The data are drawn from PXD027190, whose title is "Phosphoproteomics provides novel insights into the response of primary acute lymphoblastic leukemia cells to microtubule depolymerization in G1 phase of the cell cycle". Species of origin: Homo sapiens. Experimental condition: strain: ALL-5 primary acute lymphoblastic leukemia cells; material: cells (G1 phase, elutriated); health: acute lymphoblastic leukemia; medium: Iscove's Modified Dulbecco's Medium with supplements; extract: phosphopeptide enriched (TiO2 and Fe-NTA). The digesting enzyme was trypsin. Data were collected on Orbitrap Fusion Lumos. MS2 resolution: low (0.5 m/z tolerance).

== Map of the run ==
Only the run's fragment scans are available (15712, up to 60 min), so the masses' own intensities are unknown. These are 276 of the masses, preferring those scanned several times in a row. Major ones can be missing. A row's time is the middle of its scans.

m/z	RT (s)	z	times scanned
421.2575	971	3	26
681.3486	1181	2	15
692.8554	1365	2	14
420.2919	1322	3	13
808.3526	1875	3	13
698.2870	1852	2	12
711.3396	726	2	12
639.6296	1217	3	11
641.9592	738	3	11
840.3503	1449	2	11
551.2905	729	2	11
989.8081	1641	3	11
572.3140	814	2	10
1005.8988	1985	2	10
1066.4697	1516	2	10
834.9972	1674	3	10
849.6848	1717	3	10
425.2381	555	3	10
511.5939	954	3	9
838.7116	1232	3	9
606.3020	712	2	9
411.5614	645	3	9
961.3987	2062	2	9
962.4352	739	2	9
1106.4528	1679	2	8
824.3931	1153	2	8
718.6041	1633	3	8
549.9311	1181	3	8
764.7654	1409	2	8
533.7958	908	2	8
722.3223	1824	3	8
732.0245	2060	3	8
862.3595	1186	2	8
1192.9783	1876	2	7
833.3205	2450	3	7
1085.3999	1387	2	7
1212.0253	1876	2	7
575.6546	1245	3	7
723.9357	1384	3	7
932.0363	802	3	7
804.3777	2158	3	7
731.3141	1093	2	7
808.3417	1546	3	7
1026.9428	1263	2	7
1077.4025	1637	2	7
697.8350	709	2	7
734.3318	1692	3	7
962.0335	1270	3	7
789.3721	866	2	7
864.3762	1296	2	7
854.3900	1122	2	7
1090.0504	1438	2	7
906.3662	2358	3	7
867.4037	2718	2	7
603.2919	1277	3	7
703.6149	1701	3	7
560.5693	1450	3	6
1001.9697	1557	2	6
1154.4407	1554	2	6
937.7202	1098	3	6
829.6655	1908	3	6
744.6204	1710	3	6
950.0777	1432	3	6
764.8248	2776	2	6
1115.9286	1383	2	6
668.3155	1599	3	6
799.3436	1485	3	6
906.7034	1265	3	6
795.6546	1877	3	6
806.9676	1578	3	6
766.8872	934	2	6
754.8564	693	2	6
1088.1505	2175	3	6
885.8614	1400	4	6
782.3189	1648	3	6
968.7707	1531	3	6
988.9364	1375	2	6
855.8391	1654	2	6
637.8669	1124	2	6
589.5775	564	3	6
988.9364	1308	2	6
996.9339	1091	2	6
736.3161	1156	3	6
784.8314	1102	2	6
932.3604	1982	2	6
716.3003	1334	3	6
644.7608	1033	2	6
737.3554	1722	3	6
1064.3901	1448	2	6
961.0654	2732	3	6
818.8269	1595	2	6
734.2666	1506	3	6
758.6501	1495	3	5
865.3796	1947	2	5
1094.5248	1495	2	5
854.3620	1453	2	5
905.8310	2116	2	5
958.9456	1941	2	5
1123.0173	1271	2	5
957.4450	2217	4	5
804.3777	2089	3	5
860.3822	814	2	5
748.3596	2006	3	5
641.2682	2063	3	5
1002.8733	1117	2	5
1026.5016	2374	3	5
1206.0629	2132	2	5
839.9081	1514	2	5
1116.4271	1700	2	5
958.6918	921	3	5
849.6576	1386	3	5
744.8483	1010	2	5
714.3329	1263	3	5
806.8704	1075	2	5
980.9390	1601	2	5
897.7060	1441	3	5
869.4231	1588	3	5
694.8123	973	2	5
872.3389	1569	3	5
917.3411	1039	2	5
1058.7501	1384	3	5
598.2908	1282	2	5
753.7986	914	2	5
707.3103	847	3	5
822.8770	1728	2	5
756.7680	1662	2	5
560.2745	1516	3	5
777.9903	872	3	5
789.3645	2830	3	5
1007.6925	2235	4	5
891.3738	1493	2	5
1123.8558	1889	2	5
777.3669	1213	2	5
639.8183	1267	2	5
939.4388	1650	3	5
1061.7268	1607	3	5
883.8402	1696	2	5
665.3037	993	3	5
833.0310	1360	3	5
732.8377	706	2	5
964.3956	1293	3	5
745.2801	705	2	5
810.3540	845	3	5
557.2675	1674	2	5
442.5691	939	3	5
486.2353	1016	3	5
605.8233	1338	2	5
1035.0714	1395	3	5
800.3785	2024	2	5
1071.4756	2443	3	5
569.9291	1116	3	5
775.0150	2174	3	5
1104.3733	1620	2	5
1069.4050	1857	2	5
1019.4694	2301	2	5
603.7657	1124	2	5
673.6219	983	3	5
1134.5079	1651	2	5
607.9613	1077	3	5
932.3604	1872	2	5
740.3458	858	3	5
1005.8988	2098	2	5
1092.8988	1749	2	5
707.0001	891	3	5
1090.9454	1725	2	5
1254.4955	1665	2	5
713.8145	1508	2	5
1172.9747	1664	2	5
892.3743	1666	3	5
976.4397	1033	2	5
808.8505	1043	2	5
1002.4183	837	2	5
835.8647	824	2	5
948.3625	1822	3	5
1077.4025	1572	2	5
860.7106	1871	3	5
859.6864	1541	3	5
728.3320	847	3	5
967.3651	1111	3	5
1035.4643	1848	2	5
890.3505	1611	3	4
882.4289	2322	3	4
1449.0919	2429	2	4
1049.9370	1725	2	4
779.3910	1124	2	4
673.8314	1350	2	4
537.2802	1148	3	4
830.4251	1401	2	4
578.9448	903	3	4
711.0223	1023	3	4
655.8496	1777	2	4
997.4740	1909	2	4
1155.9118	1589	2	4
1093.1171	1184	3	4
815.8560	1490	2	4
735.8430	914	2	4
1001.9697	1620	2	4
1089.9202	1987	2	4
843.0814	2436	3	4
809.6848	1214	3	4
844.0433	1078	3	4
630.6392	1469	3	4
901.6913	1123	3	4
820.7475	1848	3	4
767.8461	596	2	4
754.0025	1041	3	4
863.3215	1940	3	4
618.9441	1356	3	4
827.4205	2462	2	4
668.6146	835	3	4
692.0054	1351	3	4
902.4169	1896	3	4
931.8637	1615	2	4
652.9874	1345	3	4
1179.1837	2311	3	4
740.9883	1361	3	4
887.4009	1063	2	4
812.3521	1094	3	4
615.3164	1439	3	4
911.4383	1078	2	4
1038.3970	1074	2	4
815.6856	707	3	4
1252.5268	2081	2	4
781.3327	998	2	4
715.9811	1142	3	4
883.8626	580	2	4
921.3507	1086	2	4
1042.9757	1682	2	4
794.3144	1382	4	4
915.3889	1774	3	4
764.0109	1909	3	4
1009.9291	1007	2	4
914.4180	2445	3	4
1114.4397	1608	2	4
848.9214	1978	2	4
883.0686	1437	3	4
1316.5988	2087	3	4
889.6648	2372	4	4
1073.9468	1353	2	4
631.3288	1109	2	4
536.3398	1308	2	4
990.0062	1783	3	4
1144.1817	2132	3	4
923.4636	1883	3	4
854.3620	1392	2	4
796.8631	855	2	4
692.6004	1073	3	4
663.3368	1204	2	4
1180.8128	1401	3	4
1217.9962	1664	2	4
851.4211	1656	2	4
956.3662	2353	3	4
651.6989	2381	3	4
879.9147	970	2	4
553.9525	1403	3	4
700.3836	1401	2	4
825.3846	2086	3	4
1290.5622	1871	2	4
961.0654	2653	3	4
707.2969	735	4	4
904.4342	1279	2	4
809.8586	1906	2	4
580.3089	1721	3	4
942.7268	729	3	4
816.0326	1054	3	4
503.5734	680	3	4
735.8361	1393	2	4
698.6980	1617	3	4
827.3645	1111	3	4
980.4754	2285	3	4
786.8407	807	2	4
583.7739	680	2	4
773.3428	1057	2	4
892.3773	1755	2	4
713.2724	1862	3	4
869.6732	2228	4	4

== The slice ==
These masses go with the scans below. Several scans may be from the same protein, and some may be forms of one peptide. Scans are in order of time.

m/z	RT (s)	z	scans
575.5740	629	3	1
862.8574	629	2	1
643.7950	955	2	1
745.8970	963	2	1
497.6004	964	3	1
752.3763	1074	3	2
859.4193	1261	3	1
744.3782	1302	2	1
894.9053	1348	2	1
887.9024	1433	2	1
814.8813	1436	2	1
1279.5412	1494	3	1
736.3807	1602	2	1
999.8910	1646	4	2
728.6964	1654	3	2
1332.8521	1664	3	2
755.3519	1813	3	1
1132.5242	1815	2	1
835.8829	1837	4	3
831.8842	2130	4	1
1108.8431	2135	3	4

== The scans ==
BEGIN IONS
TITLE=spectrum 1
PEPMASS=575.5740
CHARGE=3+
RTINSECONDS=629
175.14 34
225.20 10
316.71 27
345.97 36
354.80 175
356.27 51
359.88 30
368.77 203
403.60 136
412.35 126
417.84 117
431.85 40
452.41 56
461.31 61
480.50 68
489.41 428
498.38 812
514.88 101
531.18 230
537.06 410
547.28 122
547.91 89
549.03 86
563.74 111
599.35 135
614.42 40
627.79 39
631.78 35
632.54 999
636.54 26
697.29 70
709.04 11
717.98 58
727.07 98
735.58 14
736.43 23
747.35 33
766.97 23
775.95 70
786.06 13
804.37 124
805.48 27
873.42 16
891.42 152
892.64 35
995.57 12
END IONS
Peak labels: 175.14 [y1], 632.54 [y6], 316.71 [y6++], 747.35 [y7], 804.37 [y8], 891.42 [y9], 514.88 [y10++], 636.54 [y12++], 697.29 [b4], 417.84 [b5++], 461.31 [b6++], 489.41 [b7++], 775.95 [b13++], 614.42 [y6-H2O], 356.27 [b2-H3PO4], 599.35 [b4-H3PO4], 736.43 [b5-H3PO4], 368.77 [b5-H3PO4++], 412.35 [b6-H3PO4++], 995.57 [b8-H3PO4], 498.38 [b8-H3PO4++], 727.07 [b13-H3PO4++], 766.97 [b13-H2O++], 805.48 [y8 13C]
Candidate: [TMT6plex]-GS[Phospho]QDHSGDPTSGDR, 0.99
Protein: Hematopoietic SH2 domain-containing protein (HSH2D, Q96JZ2)

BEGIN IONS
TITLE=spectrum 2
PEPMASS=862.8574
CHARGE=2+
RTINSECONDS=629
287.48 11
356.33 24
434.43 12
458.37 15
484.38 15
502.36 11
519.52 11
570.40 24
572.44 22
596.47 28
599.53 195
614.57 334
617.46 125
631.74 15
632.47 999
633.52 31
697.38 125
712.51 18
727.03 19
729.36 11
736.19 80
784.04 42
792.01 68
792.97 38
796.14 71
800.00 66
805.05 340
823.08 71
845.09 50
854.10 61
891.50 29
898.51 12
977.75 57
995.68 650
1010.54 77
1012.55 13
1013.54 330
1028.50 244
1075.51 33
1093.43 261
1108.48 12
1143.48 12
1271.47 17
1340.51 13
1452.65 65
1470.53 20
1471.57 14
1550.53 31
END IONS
The same neutral mass as scan 1, at another charge and at about the same time. Recurring here: scan 1's b4, y6 and y9.
Peak labels: 632.47 [y6], 891.50 [y9], 1028.50 [y10], 572.44 [y11++], 697.38 [b4], 1093.43 [b8], 1550.53 [b13], 1010.54 [y10-H2O], 1340.51 [y13-H3PO4], 356.33 [b2-H3PO4], 484.38 [b3-H3PO4], 599.53 [b4-H3PO4], 736.19 [b5-H3PO4], 995.68 [b8-H3PO4], 1075.51 [b8-H2O], 1452.65 [b13-H3PO4], 854.10 [precursor-H2O++], 633.52 [y6 13C]
Candidate: [TMT6plex]-GS[Phospho]QDHSGDPTSGDR, 0.99
Protein: Hematopoietic SH2 domain-containing protein (HSH2D, Q96JZ2)

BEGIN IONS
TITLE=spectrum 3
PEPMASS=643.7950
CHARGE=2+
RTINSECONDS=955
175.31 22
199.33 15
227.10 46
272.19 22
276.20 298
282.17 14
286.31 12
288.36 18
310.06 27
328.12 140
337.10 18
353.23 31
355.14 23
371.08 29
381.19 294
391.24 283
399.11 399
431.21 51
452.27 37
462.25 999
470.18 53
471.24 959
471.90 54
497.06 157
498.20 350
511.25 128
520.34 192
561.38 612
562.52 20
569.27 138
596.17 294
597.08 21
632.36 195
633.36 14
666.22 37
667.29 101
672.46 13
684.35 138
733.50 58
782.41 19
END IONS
Peak labels: 175.31 [y1], 391.24 [y3], 520.34 [y4], 471.24 [b2]
Candidate: [TMT6plex]-QIES[Phospho]ESER, 0.98
Protein: Mitogen-activated protein kinase kinase kinase 7 (MAP3K7, O43318)

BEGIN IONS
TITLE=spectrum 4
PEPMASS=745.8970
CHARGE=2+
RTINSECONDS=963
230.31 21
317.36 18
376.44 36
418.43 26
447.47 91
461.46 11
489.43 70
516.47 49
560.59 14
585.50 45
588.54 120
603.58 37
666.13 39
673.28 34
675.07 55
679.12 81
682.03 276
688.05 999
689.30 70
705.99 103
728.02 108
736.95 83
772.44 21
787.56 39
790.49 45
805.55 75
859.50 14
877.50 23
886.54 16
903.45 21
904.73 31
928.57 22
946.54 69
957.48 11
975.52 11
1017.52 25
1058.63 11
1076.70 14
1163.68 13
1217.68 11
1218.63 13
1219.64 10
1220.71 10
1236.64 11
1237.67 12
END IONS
Peak labels: 376.44 [y1], 447.47 [y2], 903.45 [y6], 317.36 [b1], 418.43 [b2], 489.43 [b3], 588.54 [b4], 790.49 [b6], 877.50 [b7], 516.47 [y3-H3PO4], 603.58 [y4-H3PO4], 805.55 [y6-H3PO4], 904.73 [y7-H3PO4], 1076.70 [y9-H3PO4], 772.44 [b6-H2O], 946.54 [b8-H3PO4], 461.46 [a3], 736.95 [precursor-H2O++]
Candidate: [TMT6plex]-STAVTTSS[Phospho]AK[TMT6plex], 0.80 / [TMT6plex]-STAVTTS[Phospho]SAK[TMT6plex], 0.20
The peaks do not settle the modification site.
Protein: RNA-binding protein Raly (RALY, Q9UKM9)

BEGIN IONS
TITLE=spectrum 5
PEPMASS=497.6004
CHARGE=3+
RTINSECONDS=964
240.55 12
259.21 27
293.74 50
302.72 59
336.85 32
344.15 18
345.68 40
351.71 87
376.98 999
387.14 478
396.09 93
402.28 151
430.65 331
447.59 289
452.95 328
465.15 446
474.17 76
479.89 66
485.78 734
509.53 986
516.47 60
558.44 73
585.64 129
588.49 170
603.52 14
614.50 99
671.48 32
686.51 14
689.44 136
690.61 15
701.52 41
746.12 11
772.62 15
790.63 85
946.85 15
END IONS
Peak labels: 447.59 [y2], 614.50 [y3], 701.52 [y4], 588.49 [b4], 689.44 [b5], 345.68 [b5++], 790.63 [b6], 396.09 [b6++], 558.44 [b9++], 516.47 [y3-H3PO4], 603.52 [y4-H3PO4], 671.48 [b5-H2O], 387.14 [b6-H2O++], 430.65 [b7-H2O++], 474.17 [b8-H3PO4++], 509.53 [b9-H3PO4++], 465.15 [precursor-H3PO4+++], 690.61 [b5 13C]
Candidate: [TMT6plex]-STAVTTSS[Phospho]AK[TMT6plex], 0.85 / [TMT6plex]-STAVTTS[Phospho]SAK[TMT6plex], 0.10
The peaks do not settle the modification site.
Protein: RNA-binding protein Raly (RALY, Q9UKM9)

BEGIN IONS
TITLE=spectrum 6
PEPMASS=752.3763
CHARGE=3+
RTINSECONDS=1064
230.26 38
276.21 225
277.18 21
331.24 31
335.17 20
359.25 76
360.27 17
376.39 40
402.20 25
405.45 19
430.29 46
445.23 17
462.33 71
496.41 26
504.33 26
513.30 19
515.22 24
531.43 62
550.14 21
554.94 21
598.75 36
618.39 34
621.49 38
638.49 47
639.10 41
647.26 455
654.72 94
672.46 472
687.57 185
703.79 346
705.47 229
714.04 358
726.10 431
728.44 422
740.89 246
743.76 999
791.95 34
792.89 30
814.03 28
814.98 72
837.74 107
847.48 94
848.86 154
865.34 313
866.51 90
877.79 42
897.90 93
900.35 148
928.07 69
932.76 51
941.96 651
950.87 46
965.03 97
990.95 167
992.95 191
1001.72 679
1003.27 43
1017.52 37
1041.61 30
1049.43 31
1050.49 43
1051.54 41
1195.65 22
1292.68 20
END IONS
Peak labels: 276.21 [y2], 462.33 [y4], 672.46 [y6], 359.25 [b1], 430.29 [b2], 531.43 [b3], 618.39 [b4], 705.47 [b5], 865.34 [b6], 897.90 [b12++], 990.95 [b14++], 550.14 [y8-H3PO4++], 1195.65 [y9-H3PO4], 1292.68 [y10-H3PO4], 814.03 [y13-H3PO4++], 900.35 [y15-H3PO4++], 847.48 [b6-H2O], 743.76 [b10-H3PO4++], 791.95 [b11-H3PO4++], 848.86 [b12-H3PO4++], 941.96 [b14-H3PO4++], 331.24 [a1], 402.20 [a2], 647.26 [y9++ or y10-H3PO4++], 360.27 [b1 13C], 866.51 [b6 13C]
Candidate: [TMT6plex]-EATSSC[Carbamidomethyl]PPK[TMT6plex]S[Phospho]PLGETR, 0.99
Protein: Hematopoietic SH2 domain-containing protein (HSH2D, Q96JZ2)

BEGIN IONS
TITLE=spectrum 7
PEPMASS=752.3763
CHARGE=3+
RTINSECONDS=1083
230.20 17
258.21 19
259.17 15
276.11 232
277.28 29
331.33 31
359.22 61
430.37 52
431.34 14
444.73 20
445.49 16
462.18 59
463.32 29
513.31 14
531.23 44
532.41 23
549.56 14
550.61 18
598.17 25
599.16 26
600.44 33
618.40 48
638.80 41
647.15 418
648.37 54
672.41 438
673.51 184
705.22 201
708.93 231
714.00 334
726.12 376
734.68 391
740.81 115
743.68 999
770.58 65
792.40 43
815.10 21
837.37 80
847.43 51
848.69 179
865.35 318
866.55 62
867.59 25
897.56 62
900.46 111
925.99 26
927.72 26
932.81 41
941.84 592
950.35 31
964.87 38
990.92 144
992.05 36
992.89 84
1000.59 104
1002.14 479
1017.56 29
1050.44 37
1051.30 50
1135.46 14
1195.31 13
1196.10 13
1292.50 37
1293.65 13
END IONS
The same precursor as scan 6 and at about the same time. Recurring here: that scan's b4, b5, b6, b12++, b14++, y2, y4 and y6.
Peak labels: 276.11 [y2], 462.18 [y4], 672.41 [y6], 1293.65 [y9], 647.15 [y9++], 359.22 [b1], 531.23 [b3], 618.40 [b4], 705.22 [b5], 865.35 [b6], 708.93 [b9++], 897.56 [b12++], 925.99 [b13++], 990.92 [b14++], 770.58 [y12-H3PO4++], 900.46 [y15-H3PO4++], 847.43 [b6-H2O], 743.68 [b10-H3PO4++], 848.69 [b12-H3PO4++], 941.84 [b14-H3PO4++], 331.33 [a1], 837.37 [a6], 673.51 [y6 13C]
Candidate: [TMT6plex]-EATSSC[Carbamidomethyl]PPK[TMT6plex]S[Phospho]PLGETR, 0.99
Protein: Hematopoietic SH2 domain-containing protein (HSH2D, Q96JZ2)

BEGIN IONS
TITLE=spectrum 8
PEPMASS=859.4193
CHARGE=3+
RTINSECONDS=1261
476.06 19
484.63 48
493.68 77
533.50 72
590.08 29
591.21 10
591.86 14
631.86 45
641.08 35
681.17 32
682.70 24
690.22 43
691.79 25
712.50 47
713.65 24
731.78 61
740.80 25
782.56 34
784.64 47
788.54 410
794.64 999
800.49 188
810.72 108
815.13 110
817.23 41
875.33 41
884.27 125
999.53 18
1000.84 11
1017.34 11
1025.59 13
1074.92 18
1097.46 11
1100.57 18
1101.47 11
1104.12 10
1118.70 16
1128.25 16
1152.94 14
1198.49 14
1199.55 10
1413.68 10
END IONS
Peak labels: 1097.46 [y10], 1198.49 [y11], 533.50 [b6++], 690.22 [b9++], 740.80 [b10++], 884.27 [b13++], 712.50 [y7-H3PO4], 999.53 [y10-H3PO4], 1100.57 [y11-H3PO4], 1413.68 [y14-H3PO4], 484.63 [b6-H3PO4++], 810.72 [b12-H2O++], 713.65 [y7-H3PO4 13C], 1101.47 [y11-H3PO4 13C]
Candidate: [TMT6plex]-RRS[Phospho]IQDLTVTGTEPGQVSS[Phospho]R, 0.55 / [TMT6plex]-RRS[Phospho]IQDLTVTGTEPGQVS[Phospho]SR, 0.45
The peaks do not settle the modification site.
Protein: Mitogen-activated protein kinase kinase kinase 7 (MAP3K7, O43318)

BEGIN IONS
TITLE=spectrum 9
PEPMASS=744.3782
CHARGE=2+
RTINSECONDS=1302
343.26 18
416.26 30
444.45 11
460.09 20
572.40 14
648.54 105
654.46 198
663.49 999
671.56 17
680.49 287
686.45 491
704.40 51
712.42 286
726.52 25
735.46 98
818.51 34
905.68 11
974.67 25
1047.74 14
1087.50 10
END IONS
Peak labels: 416.26 [y3], 343.26 [b1], 818.51 [b5], 572.40 [y5-H3PO4], 671.56 [y6-H3PO4], 974.67 [b7-H3PO4], 735.46 [precursor-H2O++]
Candidate: [TMT6plex]-LTM[Oxidation]QVSS[Phospho]LQR, 0.80 / [TMT6plex]-LTM[Oxidation]QVS[Phospho]SLQR, 0.10
The peaks do not settle the modification site.
Protein: Protein DEK (DEK, P35659)

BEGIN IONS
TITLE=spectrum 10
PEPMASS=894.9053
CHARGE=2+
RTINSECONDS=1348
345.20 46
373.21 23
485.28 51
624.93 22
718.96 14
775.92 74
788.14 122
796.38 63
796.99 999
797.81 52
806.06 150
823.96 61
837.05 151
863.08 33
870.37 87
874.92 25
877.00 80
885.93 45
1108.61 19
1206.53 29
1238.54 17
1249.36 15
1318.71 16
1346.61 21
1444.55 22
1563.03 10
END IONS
Peak labels: 373.21 [y3], 1206.53 [y9], 1444.55 [y11], 345.20 [b1], 1108.61 [y9-H3PO4], 1346.61 [y11-H3PO4], 485.28 [b3-H3PO4], 1318.71 [b9-H3PO4], 885.93 [precursor-H2O++]
Candidate: [TMT6plex]-DAS[Phospho]PINRWS[Phospho]PTR, 0.85
Protein: Serine/threonine-protein kinase PRP4 homolog (PRP4K, Q13523)

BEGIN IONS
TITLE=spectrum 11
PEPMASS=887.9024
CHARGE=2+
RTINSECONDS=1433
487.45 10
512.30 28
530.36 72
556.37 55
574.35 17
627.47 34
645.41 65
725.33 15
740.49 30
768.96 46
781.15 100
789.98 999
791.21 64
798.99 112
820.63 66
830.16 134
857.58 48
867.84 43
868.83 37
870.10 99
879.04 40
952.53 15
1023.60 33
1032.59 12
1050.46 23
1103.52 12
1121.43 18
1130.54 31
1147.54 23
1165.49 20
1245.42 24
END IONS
Peak labels: 530.36 [y4], 645.41 [y5], 857.58 [y7], 487.45 [b2], 1130.54 [b7], 1245.42 [b8], 627.47 [y5-H2O], 1023.60 [y9-H3PO4], 1103.52 [y9-H2O], 556.37 [b3-H3PO4], 820.63 [b5-H3PO4], 1032.59 [b7-H3PO4], 1147.54 [b8-H3PO4], 879.04 [precursor-H2O++]
Candidate: [TMT6plex]-TRS[Phospho]PS[Phospho]PDDILER, 0.95
Protein: Serine/threonine-protein kinase PRP4 homolog (PRP4K, Q13523)

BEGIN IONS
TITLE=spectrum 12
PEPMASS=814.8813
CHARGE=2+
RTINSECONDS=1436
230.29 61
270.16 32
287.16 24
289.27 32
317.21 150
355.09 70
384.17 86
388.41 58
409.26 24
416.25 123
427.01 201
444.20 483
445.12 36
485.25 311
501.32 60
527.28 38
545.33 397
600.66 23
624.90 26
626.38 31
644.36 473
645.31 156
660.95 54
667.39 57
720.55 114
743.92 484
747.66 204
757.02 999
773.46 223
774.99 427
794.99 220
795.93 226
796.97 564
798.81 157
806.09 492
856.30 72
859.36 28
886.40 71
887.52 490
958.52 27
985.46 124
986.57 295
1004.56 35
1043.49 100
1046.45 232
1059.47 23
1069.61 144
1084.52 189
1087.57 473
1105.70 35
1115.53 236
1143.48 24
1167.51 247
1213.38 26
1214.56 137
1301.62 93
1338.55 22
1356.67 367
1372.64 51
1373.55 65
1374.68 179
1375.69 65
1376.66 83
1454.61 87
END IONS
Peak labels: 444.20 [y4], 545.33 [y5], 644.36 [y6], 773.46 [y7], 886.40 [y8], 1046.45 [y9], 1213.38 [y10], 317.21 [b1], 416.25 [b2], 856.30 [b5], 985.46 [b6], 1084.52 [b7], 1454.61 [b11], 527.28 [y5-H2O], 626.38 [y6-H2O], 1115.53 [y10-H3PO4], 1214.56 [y11-H3PO4], 485.25 [b3-H3PO4], 887.52 [b6-H3PO4], 986.57 [b7-H3PO4], 1087.57 [b8-H3PO4], 1167.51 [b8-H2O], 1356.67 [b11-H3PO4], 289.27 [a1], 388.41 [a2], 806.09 [precursor-H2O++], 445.12 [y4 13C]
Candidate: [TMT6plex]-SVS[Phospho]C[Carbamidomethyl]IEVTPGDR, 0.99
Protein: Hematopoietic SH2 domain-containing protein (HSH2D, Q96JZ2)

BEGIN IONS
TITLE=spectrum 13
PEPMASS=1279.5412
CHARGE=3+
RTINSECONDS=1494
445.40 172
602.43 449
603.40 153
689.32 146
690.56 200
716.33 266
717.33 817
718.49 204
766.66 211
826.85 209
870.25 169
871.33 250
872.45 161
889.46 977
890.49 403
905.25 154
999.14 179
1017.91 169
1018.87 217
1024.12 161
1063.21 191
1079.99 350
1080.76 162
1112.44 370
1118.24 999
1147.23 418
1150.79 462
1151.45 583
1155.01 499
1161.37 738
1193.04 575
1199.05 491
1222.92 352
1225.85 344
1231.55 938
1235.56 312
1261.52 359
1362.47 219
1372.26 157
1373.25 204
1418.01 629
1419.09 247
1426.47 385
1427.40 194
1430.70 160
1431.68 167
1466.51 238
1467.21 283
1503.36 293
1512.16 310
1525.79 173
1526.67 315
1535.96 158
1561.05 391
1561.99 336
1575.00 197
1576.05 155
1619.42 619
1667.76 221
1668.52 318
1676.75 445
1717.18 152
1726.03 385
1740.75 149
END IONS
Peak labels: 689.32 [y7], 905.25 [y9], 602.43 [b3], 717.33 [b4], 889.46 [b6], 445.40 [b6++], 1430.70 [b11], 716.33 [b11++], 766.66 [b12++], 1193.04 [b19++], 1261.52 [b20++], 1466.51 [b23++], 1575.00 [b25++], 1667.76 [b27++], 1112.44 [b27+++], 1150.79 [b28+++], 1155.01 [y21-H3PO4++], 871.33 [b6-H2O], 1063.21 [b17-H2O++], 1418.01 [b23-H3PO4++], 1525.79 [b25-H3PO4++], 1561.05 [y28++ or b26-H3PO4++], 603.40 [b3 13C], 718.49 [b4 13C], 872.45 [b6-H2O 13C], 890.49 [b6 13C], 1431.68 [b11 13C]
Candidate: [TMT6plex]-TRDDGDEEGLLTHSEEELEHS[Phospho]QDTDADDGALQ, 0.75 / [TMT6plex]-TRDDGDEEGLLTHSEEELEHSQDT[Phospho]DADDGALQ, 0.05 / [TMT6plex]-TRDDGDEEGLLTHS[Phospho]EEELEHSQDTDADDGALQ, 0.05
The peaks do not settle the modification site.
Protein: RNA-binding protein Raly (RALY, Q9UKM9)

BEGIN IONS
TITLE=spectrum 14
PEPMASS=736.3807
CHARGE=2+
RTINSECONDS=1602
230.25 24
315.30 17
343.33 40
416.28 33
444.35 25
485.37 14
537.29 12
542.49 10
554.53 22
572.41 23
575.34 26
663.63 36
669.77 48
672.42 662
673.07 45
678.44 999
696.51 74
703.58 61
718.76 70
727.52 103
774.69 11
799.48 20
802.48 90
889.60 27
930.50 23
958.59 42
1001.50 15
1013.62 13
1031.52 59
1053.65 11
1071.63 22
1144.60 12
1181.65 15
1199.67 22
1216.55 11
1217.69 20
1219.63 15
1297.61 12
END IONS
Peak labels: 416.28 [y3], 343.33 [b1], 444.35 [b2], 575.34 [b3], 703.58 [b4], 802.48 [b5], 889.60 [b6], 485.37 [y4-H3PO4], 572.41 [y5-H3PO4], 799.48 [y7-H3PO4], 930.50 [y8-H3PO4], 1031.52 [y9-H3PO4], 958.59 [b7-H3PO4], 1071.63 [b8-H3PO4], 1199.67 [b9-H3PO4], 315.30 [a1], 727.52 [precursor-H2O++]
Candidate: [TMT6plex]-LTMQVSS[Phospho]LQR, 0.95
Protein: Protein DEK (DEK, P35659)

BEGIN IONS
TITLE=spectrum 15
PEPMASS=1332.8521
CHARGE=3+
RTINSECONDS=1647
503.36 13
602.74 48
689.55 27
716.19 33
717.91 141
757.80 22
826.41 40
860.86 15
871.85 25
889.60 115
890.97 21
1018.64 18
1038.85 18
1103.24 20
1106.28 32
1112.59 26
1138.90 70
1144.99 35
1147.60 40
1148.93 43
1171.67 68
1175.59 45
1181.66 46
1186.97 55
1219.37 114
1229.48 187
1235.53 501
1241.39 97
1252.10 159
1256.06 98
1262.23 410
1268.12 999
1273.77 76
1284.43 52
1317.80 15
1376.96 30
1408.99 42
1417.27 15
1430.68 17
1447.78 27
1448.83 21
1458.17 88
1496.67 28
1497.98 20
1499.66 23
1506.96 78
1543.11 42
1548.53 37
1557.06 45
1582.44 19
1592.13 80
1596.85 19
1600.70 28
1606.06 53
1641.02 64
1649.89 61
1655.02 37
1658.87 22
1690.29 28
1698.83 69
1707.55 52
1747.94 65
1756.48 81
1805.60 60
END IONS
Peak labels: 889.60 [b6], 1147.60 [b8], 602.74 [b9++], 1430.68 [b11], 1690.29 [b26++], 1747.94 [b27++], 717.91 [y13-H2O++], 1698.83 [b27-H3PO4++], 1756.48 [b28-H3PO4++]
Candidate: [TMT6plex]-TRDDGDEEGLLT[Phospho]HS[Phospho]EEELEHS[Phospho]QDTDADDGALQ, 0.35 / [TMT6plex]-TRDDGDEEGLLT[Phospho]HS[Phospho]EEELEHSQDT[Phospho]DADDGALQ, 0.25 / [TMT6plex]-TRDDGDEEGLLTHS[Phospho]EEELEHS[Phospho]QDT[Phospho]DADDGALQ, 0.15 / [TMT6plex]-TRDDGDEEGLLT[Phospho]HSEEELEHS[Phospho]QDT[Phospho]DADDGALQ, 0.15
The peaks do not settle the modification site.
Protein: RNA-binding protein Raly (RALY, Q9UKM9)

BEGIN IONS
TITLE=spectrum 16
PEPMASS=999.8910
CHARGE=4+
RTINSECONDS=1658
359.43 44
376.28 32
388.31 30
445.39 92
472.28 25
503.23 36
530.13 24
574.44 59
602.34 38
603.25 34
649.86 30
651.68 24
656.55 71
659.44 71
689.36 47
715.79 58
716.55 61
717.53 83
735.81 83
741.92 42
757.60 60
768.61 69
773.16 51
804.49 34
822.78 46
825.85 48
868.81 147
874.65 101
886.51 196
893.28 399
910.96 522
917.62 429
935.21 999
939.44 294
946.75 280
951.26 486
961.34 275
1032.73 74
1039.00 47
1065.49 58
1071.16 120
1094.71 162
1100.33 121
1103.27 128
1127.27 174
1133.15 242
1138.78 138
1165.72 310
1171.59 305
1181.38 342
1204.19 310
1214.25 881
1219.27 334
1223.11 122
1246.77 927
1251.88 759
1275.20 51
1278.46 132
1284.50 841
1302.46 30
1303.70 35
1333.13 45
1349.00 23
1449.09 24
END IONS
Peak labels: 388.31 [y4], 503.23 [y5], 689.36 [y7], 804.49 [y8], 1100.33 [y10], 602.34 [b3], 717.53 [b4], 359.43 [b4++], 445.39 [b6++], 659.44 [b10++], 715.79 [b11++], 1449.09 [b22++], 1127.27 [b26+++], 1165.72 [b27+++], 1246.77 [b30+++], 757.60 [b12-H3PO4++], 825.85 [b13-H3PO4++], 1103.27 [b17-H3PO4++], 735.81 [b17-H3PO4+++], 1251.88 [b31-H3PO4+++], 1204.19 [b28+++ or b9], 1223.11 [y31+++ or b29+++]
Candidate: [TMT6plex]-TRDDGDEEGLLT[Phospho]HS[Phospho]EEELEHSQDT[Phospho]DADDGALQ, 0.45 / [TMT6plex]-TRDDGDEEGLLT[Phospho]HSEEELEHS[Phospho]QDT[Phospho]DADDGALQ, 0.30 / [TMT6plex]-TRDDGDEEGLLT[Phospho]HS[Phospho]EEELEHS[Phospho]QDTDADDGALQ, 0.15 / [TMT6plex]-TRDDGDEEGLLTHS[Phospho]EEELEHS[Phospho]QDT[Phospho]DADDGALQ, 0.05
The peaks do not settle the modification site.
Protein: RNA-binding protein Raly (RALY, Q9UKM9)

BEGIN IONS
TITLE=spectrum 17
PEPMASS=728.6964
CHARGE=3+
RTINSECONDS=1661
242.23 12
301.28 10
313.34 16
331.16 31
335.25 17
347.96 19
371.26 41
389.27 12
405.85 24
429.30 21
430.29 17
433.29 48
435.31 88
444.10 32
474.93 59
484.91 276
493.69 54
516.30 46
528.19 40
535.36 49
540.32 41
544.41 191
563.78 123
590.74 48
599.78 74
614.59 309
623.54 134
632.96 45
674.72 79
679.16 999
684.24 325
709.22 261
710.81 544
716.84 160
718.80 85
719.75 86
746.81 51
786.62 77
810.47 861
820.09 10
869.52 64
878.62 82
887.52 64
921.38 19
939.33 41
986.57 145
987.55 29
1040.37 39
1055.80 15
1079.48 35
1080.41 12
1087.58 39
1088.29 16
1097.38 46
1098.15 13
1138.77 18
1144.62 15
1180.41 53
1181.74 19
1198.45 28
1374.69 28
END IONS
Peak labels: 429.30 [y3], 528.19 [y4], 810.47 [y7], 405.85 [y7++], 939.33 [y8], 1040.37 [y9], 1097.38 [y10], 1198.45 [y11], 599.78 [y11++], 786.62 [b5], 887.52 [b6], 986.57 [b7], 1087.58 [b8], 544.41 [b8++], 1144.62 [b9], 623.54 [b10++], 1374.69 [b11], 331.16 [y3-H3PO4], 1079.48 [y10-H2O], 563.78 [b9-H2O++], 614.59 [b10-H2O++], 679.16 [b11-H2O++], 987.55 [b7 13C], 1080.41 [y10-H2O 13C]
Candidate: [TMT6plex]-SIQDLTVTGTEPGQVSS[Phospho]R, 0.55 / [TMT6plex]-SIQDLTVTGTEPGQVS[Phospho]SR, 0.45
The peaks do not settle the modification site.
Protein: Mitogen-activated protein kinase kinase kinase 7 (MAP3K7, O43318)

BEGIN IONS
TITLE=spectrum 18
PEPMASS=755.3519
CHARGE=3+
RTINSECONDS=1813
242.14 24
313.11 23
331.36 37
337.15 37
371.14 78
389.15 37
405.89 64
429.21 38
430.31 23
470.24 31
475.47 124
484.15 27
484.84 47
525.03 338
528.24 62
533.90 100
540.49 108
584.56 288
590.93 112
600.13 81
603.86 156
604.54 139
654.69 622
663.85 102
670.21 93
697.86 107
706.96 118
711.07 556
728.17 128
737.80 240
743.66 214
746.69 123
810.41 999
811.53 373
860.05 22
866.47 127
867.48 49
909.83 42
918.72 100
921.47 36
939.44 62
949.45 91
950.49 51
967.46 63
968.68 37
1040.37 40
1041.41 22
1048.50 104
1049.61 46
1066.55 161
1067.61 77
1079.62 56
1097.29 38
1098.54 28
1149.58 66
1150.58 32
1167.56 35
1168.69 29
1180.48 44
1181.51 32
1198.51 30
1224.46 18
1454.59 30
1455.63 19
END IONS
Peak labels: 429.21 [y3], 528.24 [y4], 810.41 [y7], 405.89 [y7++], 939.44 [y8], 470.24 [y8++], 1040.37 [y9], 1198.51 [y11], 600.13 [y11++], 866.47 [b5], 967.46 [b6], 1066.55 [b7], 533.90 [b7++], 1167.56 [b8], 584.56 [b8++], 1224.46 [b9], 1454.59 [b11], 728.17 [b11++], 918.72 [b15++], 331.36 [y3-H3PO4], 921.47 [y8-H2O], 1180.48 [y11-H2O], 590.93 [y11-H2O++], 949.45 [b6-H2O], 1048.50 [b7-H2O], 1149.58 [b8-H2O], 603.86 [b9-H2O++], 654.69 [b10-H2O++], 860.05 [b14-H2O++], 540.49 [b3-H3PO4 or y10-H2O++], 811.53 [y7 13C], 867.48 [b5 13C], 1041.41 [y9 13C], 1067.61 [b7 13C], 1168.69 [b8 13C], 1181.51 [y11-H2O 13C], 1455.63 [b11 13C]
Candidate: [TMT6plex]-S[Phospho]IQDLTVTGTEPGQVSS[Phospho]R, 0.55 / [TMT6plex]-S[Phospho]IQDLTVTGTEPGQVS[Phospho]SR, 0.40
The peaks do not settle the modification site.
Protein: Mitogen-activated protein kinase kinase kinase 7 (MAP3K7, O43318)

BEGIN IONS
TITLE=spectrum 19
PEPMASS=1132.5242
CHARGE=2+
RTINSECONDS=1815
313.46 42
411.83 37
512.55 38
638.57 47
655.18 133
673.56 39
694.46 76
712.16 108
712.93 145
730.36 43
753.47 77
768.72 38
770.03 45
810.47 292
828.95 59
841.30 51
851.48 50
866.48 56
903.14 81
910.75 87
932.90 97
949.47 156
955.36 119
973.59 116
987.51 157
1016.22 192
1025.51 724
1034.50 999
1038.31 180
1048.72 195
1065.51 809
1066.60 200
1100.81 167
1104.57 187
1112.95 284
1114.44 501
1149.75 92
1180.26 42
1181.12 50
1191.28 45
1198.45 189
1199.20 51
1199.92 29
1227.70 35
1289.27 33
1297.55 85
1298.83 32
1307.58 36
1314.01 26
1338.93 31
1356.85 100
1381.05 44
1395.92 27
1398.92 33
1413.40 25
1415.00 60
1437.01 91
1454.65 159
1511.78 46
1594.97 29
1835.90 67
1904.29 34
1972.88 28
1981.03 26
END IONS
Peak labels: 810.47 [y7], 1198.45 [y11], 1297.55 [y12], 1511.78 [y14], 753.47 [b4], 866.48 [b5], 1454.65 [b11], 1835.90 [b15], 712.16 [y7-H3PO4], 841.30 [y8-H3PO4], 828.95 [y16-H3PO4++], 655.18 [b4-H3PO4], 949.47 [b6-H2O], 1048.72 [b7-H2O], 1149.75 [b8-H2O], 1227.70 [b10-H3PO4], 1307.58 [b10-H2O], 1356.85 [b11-H3PO4], 1038.31 [a7]
Candidate: [TMT6plex]-S[Phospho]IQDLTVTGTEPGQVSS[Phospho]R, 0.50 / [TMT6plex]-S[Phospho]IQDLTVTGTEPGQVS[Phospho]SR, 0.45
The peaks do not settle the modification site.
Protein: Mitogen-activated protein kinase kinase kinase 7 (MAP3K7, O43318)

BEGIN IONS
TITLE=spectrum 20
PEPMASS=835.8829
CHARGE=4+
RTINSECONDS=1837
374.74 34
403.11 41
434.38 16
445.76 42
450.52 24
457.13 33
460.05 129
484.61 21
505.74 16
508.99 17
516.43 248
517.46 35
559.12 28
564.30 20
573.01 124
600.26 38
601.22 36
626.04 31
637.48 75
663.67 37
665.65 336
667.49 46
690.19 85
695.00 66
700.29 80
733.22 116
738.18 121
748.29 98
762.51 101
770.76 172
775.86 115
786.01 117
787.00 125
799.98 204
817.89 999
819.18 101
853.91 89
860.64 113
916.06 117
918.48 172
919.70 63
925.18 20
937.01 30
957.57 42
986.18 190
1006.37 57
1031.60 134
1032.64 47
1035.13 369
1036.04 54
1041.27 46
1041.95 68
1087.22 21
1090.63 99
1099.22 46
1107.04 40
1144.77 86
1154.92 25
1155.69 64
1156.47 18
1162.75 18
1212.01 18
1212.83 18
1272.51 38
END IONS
Peak labels: 860.64 [y12++], 1006.37 [y14++], 1035.13 [y15++], 1099.22 [y16++], 733.22 [y16+++], 1155.69 [y17++], 770.76 [y17+++], 457.13 [b2], 918.48 [b7], 460.05 [b7++], 1031.60 [b8], 1144.77 [b9], 573.01 [b9++], 916.06 [y13-H2O++], 957.57 [y14-H3PO4++], 986.18 [y15-H3PO4++], 1087.22 [b18-H3PO4++], 516.43 [a3 or b8++], 665.65 [b11++ or y14-H2O+++], 738.18 [b12-H2O++ or y17-H3PO4+++], 748.29 [b5 or y10++], 1032.64 [b8 13C]
Candidate: [TMT6plex]-VQSGM[Oxidation]GLILQGYES[Phospho]GS[Phospho]EEEGEIHEK[TMT6plex], 0.70 / [TMT6plex]-VQSGM[Oxidation]GLILQGY[Phospho]ES[Phospho]GSEEEGEIHEK[TMT6plex], 0.15 / [TMT6plex]-VQSGM[Oxidation]GLILQGY[Phospho]ESGS[Phospho]EEEGEIHEK[TMT6plex], 0.15
The peaks do not settle the modification site.
Protein: Serine/threonine-protein kinase PRP4 homolog (PRP4K, Q13523)

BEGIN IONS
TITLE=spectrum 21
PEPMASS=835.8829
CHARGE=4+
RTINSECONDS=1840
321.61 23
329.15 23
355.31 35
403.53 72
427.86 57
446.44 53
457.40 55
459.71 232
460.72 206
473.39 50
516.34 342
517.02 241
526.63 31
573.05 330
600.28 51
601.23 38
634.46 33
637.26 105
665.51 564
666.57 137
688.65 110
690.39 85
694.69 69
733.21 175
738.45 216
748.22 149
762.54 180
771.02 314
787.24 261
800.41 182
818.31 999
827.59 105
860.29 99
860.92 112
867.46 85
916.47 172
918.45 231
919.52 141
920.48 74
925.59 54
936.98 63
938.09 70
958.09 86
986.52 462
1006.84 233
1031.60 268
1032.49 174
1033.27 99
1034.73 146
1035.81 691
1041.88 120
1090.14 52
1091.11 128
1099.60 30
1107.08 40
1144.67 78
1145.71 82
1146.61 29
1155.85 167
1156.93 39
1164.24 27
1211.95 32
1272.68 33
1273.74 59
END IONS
Peak labels: 321.61 [y3++], 600.28 [y8++], 860.29 [y12++], 1034.73 [y15++], 690.39 [y15+++], 733.21 [y16+++], 1155.85 [y17++], 771.02 [y17+++], 1211.95 [y18++], 329.15 [b1], 457.40 [b2], 918.45 [b7], 1031.60 [b8], 1144.67 [b9], 573.05 [b9++], 1272.68 [b10], 867.46 [y5-NH3], 958.09 [b16-H3PO4++], 516.34 [a3], 748.22 [b5 or y10++], 1006.84 [b16++ or y14++], 919.52 [b7 13C], 1032.49 [b8 13C]
Candidate: [TMT6plex]-VQSGM[Oxidation]GLILQGYES[Phospho]GS[Phospho]EEEGEIHEK[TMT6plex], 0.85 / [TMT6plex]-VQSGM[Oxidation]GLILQGY[Phospho]ES[Phospho]GSEEEGEIHEK[TMT6plex], 0.05 / [TMT6plex]-VQSGM[Oxidation]GLILQGY[Phospho]ESGS[Phospho]EEEGEIHEK[TMT6plex], 0.05
The peaks do not settle the modification site.
Protein: Serine/threonine-protein kinase PRP4 homolog (PRP4K, Q13523)

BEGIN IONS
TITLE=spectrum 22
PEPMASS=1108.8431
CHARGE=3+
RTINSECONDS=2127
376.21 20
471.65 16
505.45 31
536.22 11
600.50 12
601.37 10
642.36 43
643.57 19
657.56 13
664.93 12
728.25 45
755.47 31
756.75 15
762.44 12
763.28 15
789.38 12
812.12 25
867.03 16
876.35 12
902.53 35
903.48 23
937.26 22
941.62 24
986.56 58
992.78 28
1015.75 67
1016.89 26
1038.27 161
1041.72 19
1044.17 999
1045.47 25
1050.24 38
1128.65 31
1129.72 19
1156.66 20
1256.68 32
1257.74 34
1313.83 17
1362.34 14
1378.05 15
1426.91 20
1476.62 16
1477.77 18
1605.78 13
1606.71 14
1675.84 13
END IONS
Relative to scan 21, the neutral mass is about 16.00 Da lighter. Moved by the same mass: scan 21's b7 to 902.53, b8 to 1015.75, b9 to 1128.65, b10 to 1256.68.
Peak labels: 376.21 [y1], 505.45 [y2], 642.36 [y3], 755.47 [y4], 941.62 [y6], 902.53 [b7], 1015.75 [b8], 1128.65 [b9], 1256.68 [b10], 728.25 [y11-H3PO4++], 1050.24 [y16-H3PO4++], 903.48 [b7 13C], 1016.89 [b8 13C], 1129.72 [b9 13C]
Candidate: [TMT6plex]-VQSGMGLILQGYES[Phospho]GS[Phospho]EEEGEIHEK[TMT6plex], 0.95
Protein: Serine/threonine-protein kinase PRP4 homolog (PRP4K, Q13523)

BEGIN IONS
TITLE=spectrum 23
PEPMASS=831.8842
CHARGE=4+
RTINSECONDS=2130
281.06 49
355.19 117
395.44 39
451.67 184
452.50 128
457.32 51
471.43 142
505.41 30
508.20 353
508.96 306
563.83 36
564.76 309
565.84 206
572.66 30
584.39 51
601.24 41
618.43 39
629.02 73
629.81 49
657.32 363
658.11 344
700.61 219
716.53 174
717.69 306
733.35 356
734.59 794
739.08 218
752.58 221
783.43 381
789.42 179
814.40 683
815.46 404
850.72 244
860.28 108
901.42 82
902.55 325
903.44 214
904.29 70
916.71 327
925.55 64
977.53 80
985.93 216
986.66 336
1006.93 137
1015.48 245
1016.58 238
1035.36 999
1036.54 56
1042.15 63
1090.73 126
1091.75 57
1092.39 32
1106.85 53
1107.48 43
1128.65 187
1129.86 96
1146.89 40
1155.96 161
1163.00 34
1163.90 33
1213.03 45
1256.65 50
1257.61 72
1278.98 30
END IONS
The same neutral mass as scan 22, in a different charge state and at about the same time. Shared peaks include that scan's b7, b8, b9, b10 and y2.
Peak labels: 505.41 [y2], 471.43 [y6++], 860.28 [y12++], 1035.36 [y15++], 733.35 [y16+++], 1155.96 [y17++], 457.32 [b2], 601.24 [b4], 789.42 [b6], 902.55 [b7], 1015.48 [b8], 1128.65 [b9], 1256.65 [b10], 739.08 [b12++], 985.93 [y15-H3PO4++], 1163.00 [y18-H3PO4++], 903.44 [b7 13C]
Candidate: [TMT6plex]-VQSGMGLILQGYES[Phospho]GS[Phospho]EEEGEIHEK[TMT6plex], 0.85
Protein: Serine/threonine-protein kinase PRP4 homolog (PRP4K, Q13523)

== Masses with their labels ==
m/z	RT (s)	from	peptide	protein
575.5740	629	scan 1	[TMT6plex]-GS[Phospho]QDHSGDPTSGDR	HSH2D
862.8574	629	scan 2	[TMT6plex]-GS[Phospho]QDHSGDPTSGDR	HSH2D
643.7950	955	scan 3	[TMT6plex]-QIES[Phospho]ESER	MAP3K7
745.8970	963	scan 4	[TMT6plex]-STAVTTSS[Phospho]AK[TMT6plex] (site uncertain)	RALY
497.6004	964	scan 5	[TMT6plex]-STAVTTSS[Phospho]AK[TMT6plex] (site uncertain)	RALY
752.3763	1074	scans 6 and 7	[TMT6plex]-EATSSC[Carbamidomethyl]PPK[TMT6plex]S[Phospho]PLGETR	HSH2D
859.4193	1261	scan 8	[TMT6plex]-RRS[Phospho]IQDLTVTGTEPGQVSS[Phospho]R (site uncertain)	MAP3K7
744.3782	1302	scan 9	[TMT6plex]-LTM[Oxidation]QVSS[Phospho]LQR (site uncertain)	DEK
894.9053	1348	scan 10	[TMT6plex]-DAS[Phospho]PINRWS[Phospho]PTR	PRP4K
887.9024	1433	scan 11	[TMT6plex]-TRS[Phospho]PS[Phospho]PDDILER	PRP4K
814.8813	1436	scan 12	[TMT6plex]-SVS[Phospho]C[Carbamidomethyl]IEVTPGDR	HSH2D
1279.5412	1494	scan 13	[TMT6plex]-TRDDGDEEGLLTHSEEELEHS[Phospho]QDTDADDGALQ (site uncertain)	RALY
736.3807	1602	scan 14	[TMT6plex]-LTMQVSS[Phospho]LQR	DEK
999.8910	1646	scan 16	[TMT6plex]-TRDDGDEEGLLT[Phospho]HS[Phospho]EEELEHSQDT[Phospho]DADDGALQ (site uncertain)	RALY
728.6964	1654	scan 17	[TMT6plex]-SIQDLTVTGTEPGQVSS[Phospho]R (site uncertain)	MAP3K7
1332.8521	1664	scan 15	[TMT6plex]-TRDDGDEEGLLT[Phospho]HS[Phospho]EEELEHS[Phospho]QDTDADDGALQ (site uncertain)	RALY
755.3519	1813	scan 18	[TMT6plex]-S[Phospho]IQDLTVTGTEPGQVSS[Phospho]R (site uncertain)	MAP3K7
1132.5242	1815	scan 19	[TMT6plex]-S[Phospho]IQDLTVTGTEPGQVSS[Phospho]R (site uncertain)	MAP3K7
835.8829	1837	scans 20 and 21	[TMT6plex]-VQSGM[Oxidation]GLILQGYES[Phospho]GS[Phospho]EEEGEIHEK[TMT6plex] (site uncertain)	PRP4K
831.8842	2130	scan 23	[TMT6plex]-VQSGMGLILQGYES[Phospho]GS[Phospho]EEEGEIHEK[TMT6plex]	PRP4K
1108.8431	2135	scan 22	[TMT6plex]-VQSGMGLILQGYES[Phospho]GS[Phospho]EEEGEIHEK[TMT6plex]	PRP4K

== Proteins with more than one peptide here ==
- Scans 1, 2, 6, 7 and 12: 3 peptides of Hematopoietic SH2 domain-containing protein (HSH2D, Q96JZ2). These scans cover residues 185-200, 250-263 and 296-307 of its 352 residues.
- Scans 3, 8, 17, 18 and 19: 3 peptides of Mitogen-activated protein kinase kinase kinase 7 (MAP3K7, O43318). These scans cover residues 64-71 and 437-456 of its 606 residues.
- Scans 4, 5, 13, 15 and 16: 2 peptides of RNA-binding protein Raly (RALY, Q9UKM9). These scans cover residues 170-179 and 275-306 of its 306 residues.
- Scans 10, 11, 20, 21, 22 and 23: 3 peptides of Serine/threonine-protein kinase PRP4 homolog (PRP4K, Q13523). These scans cover residues 129-153, 429-440 and 576-587 of its 1007 residues.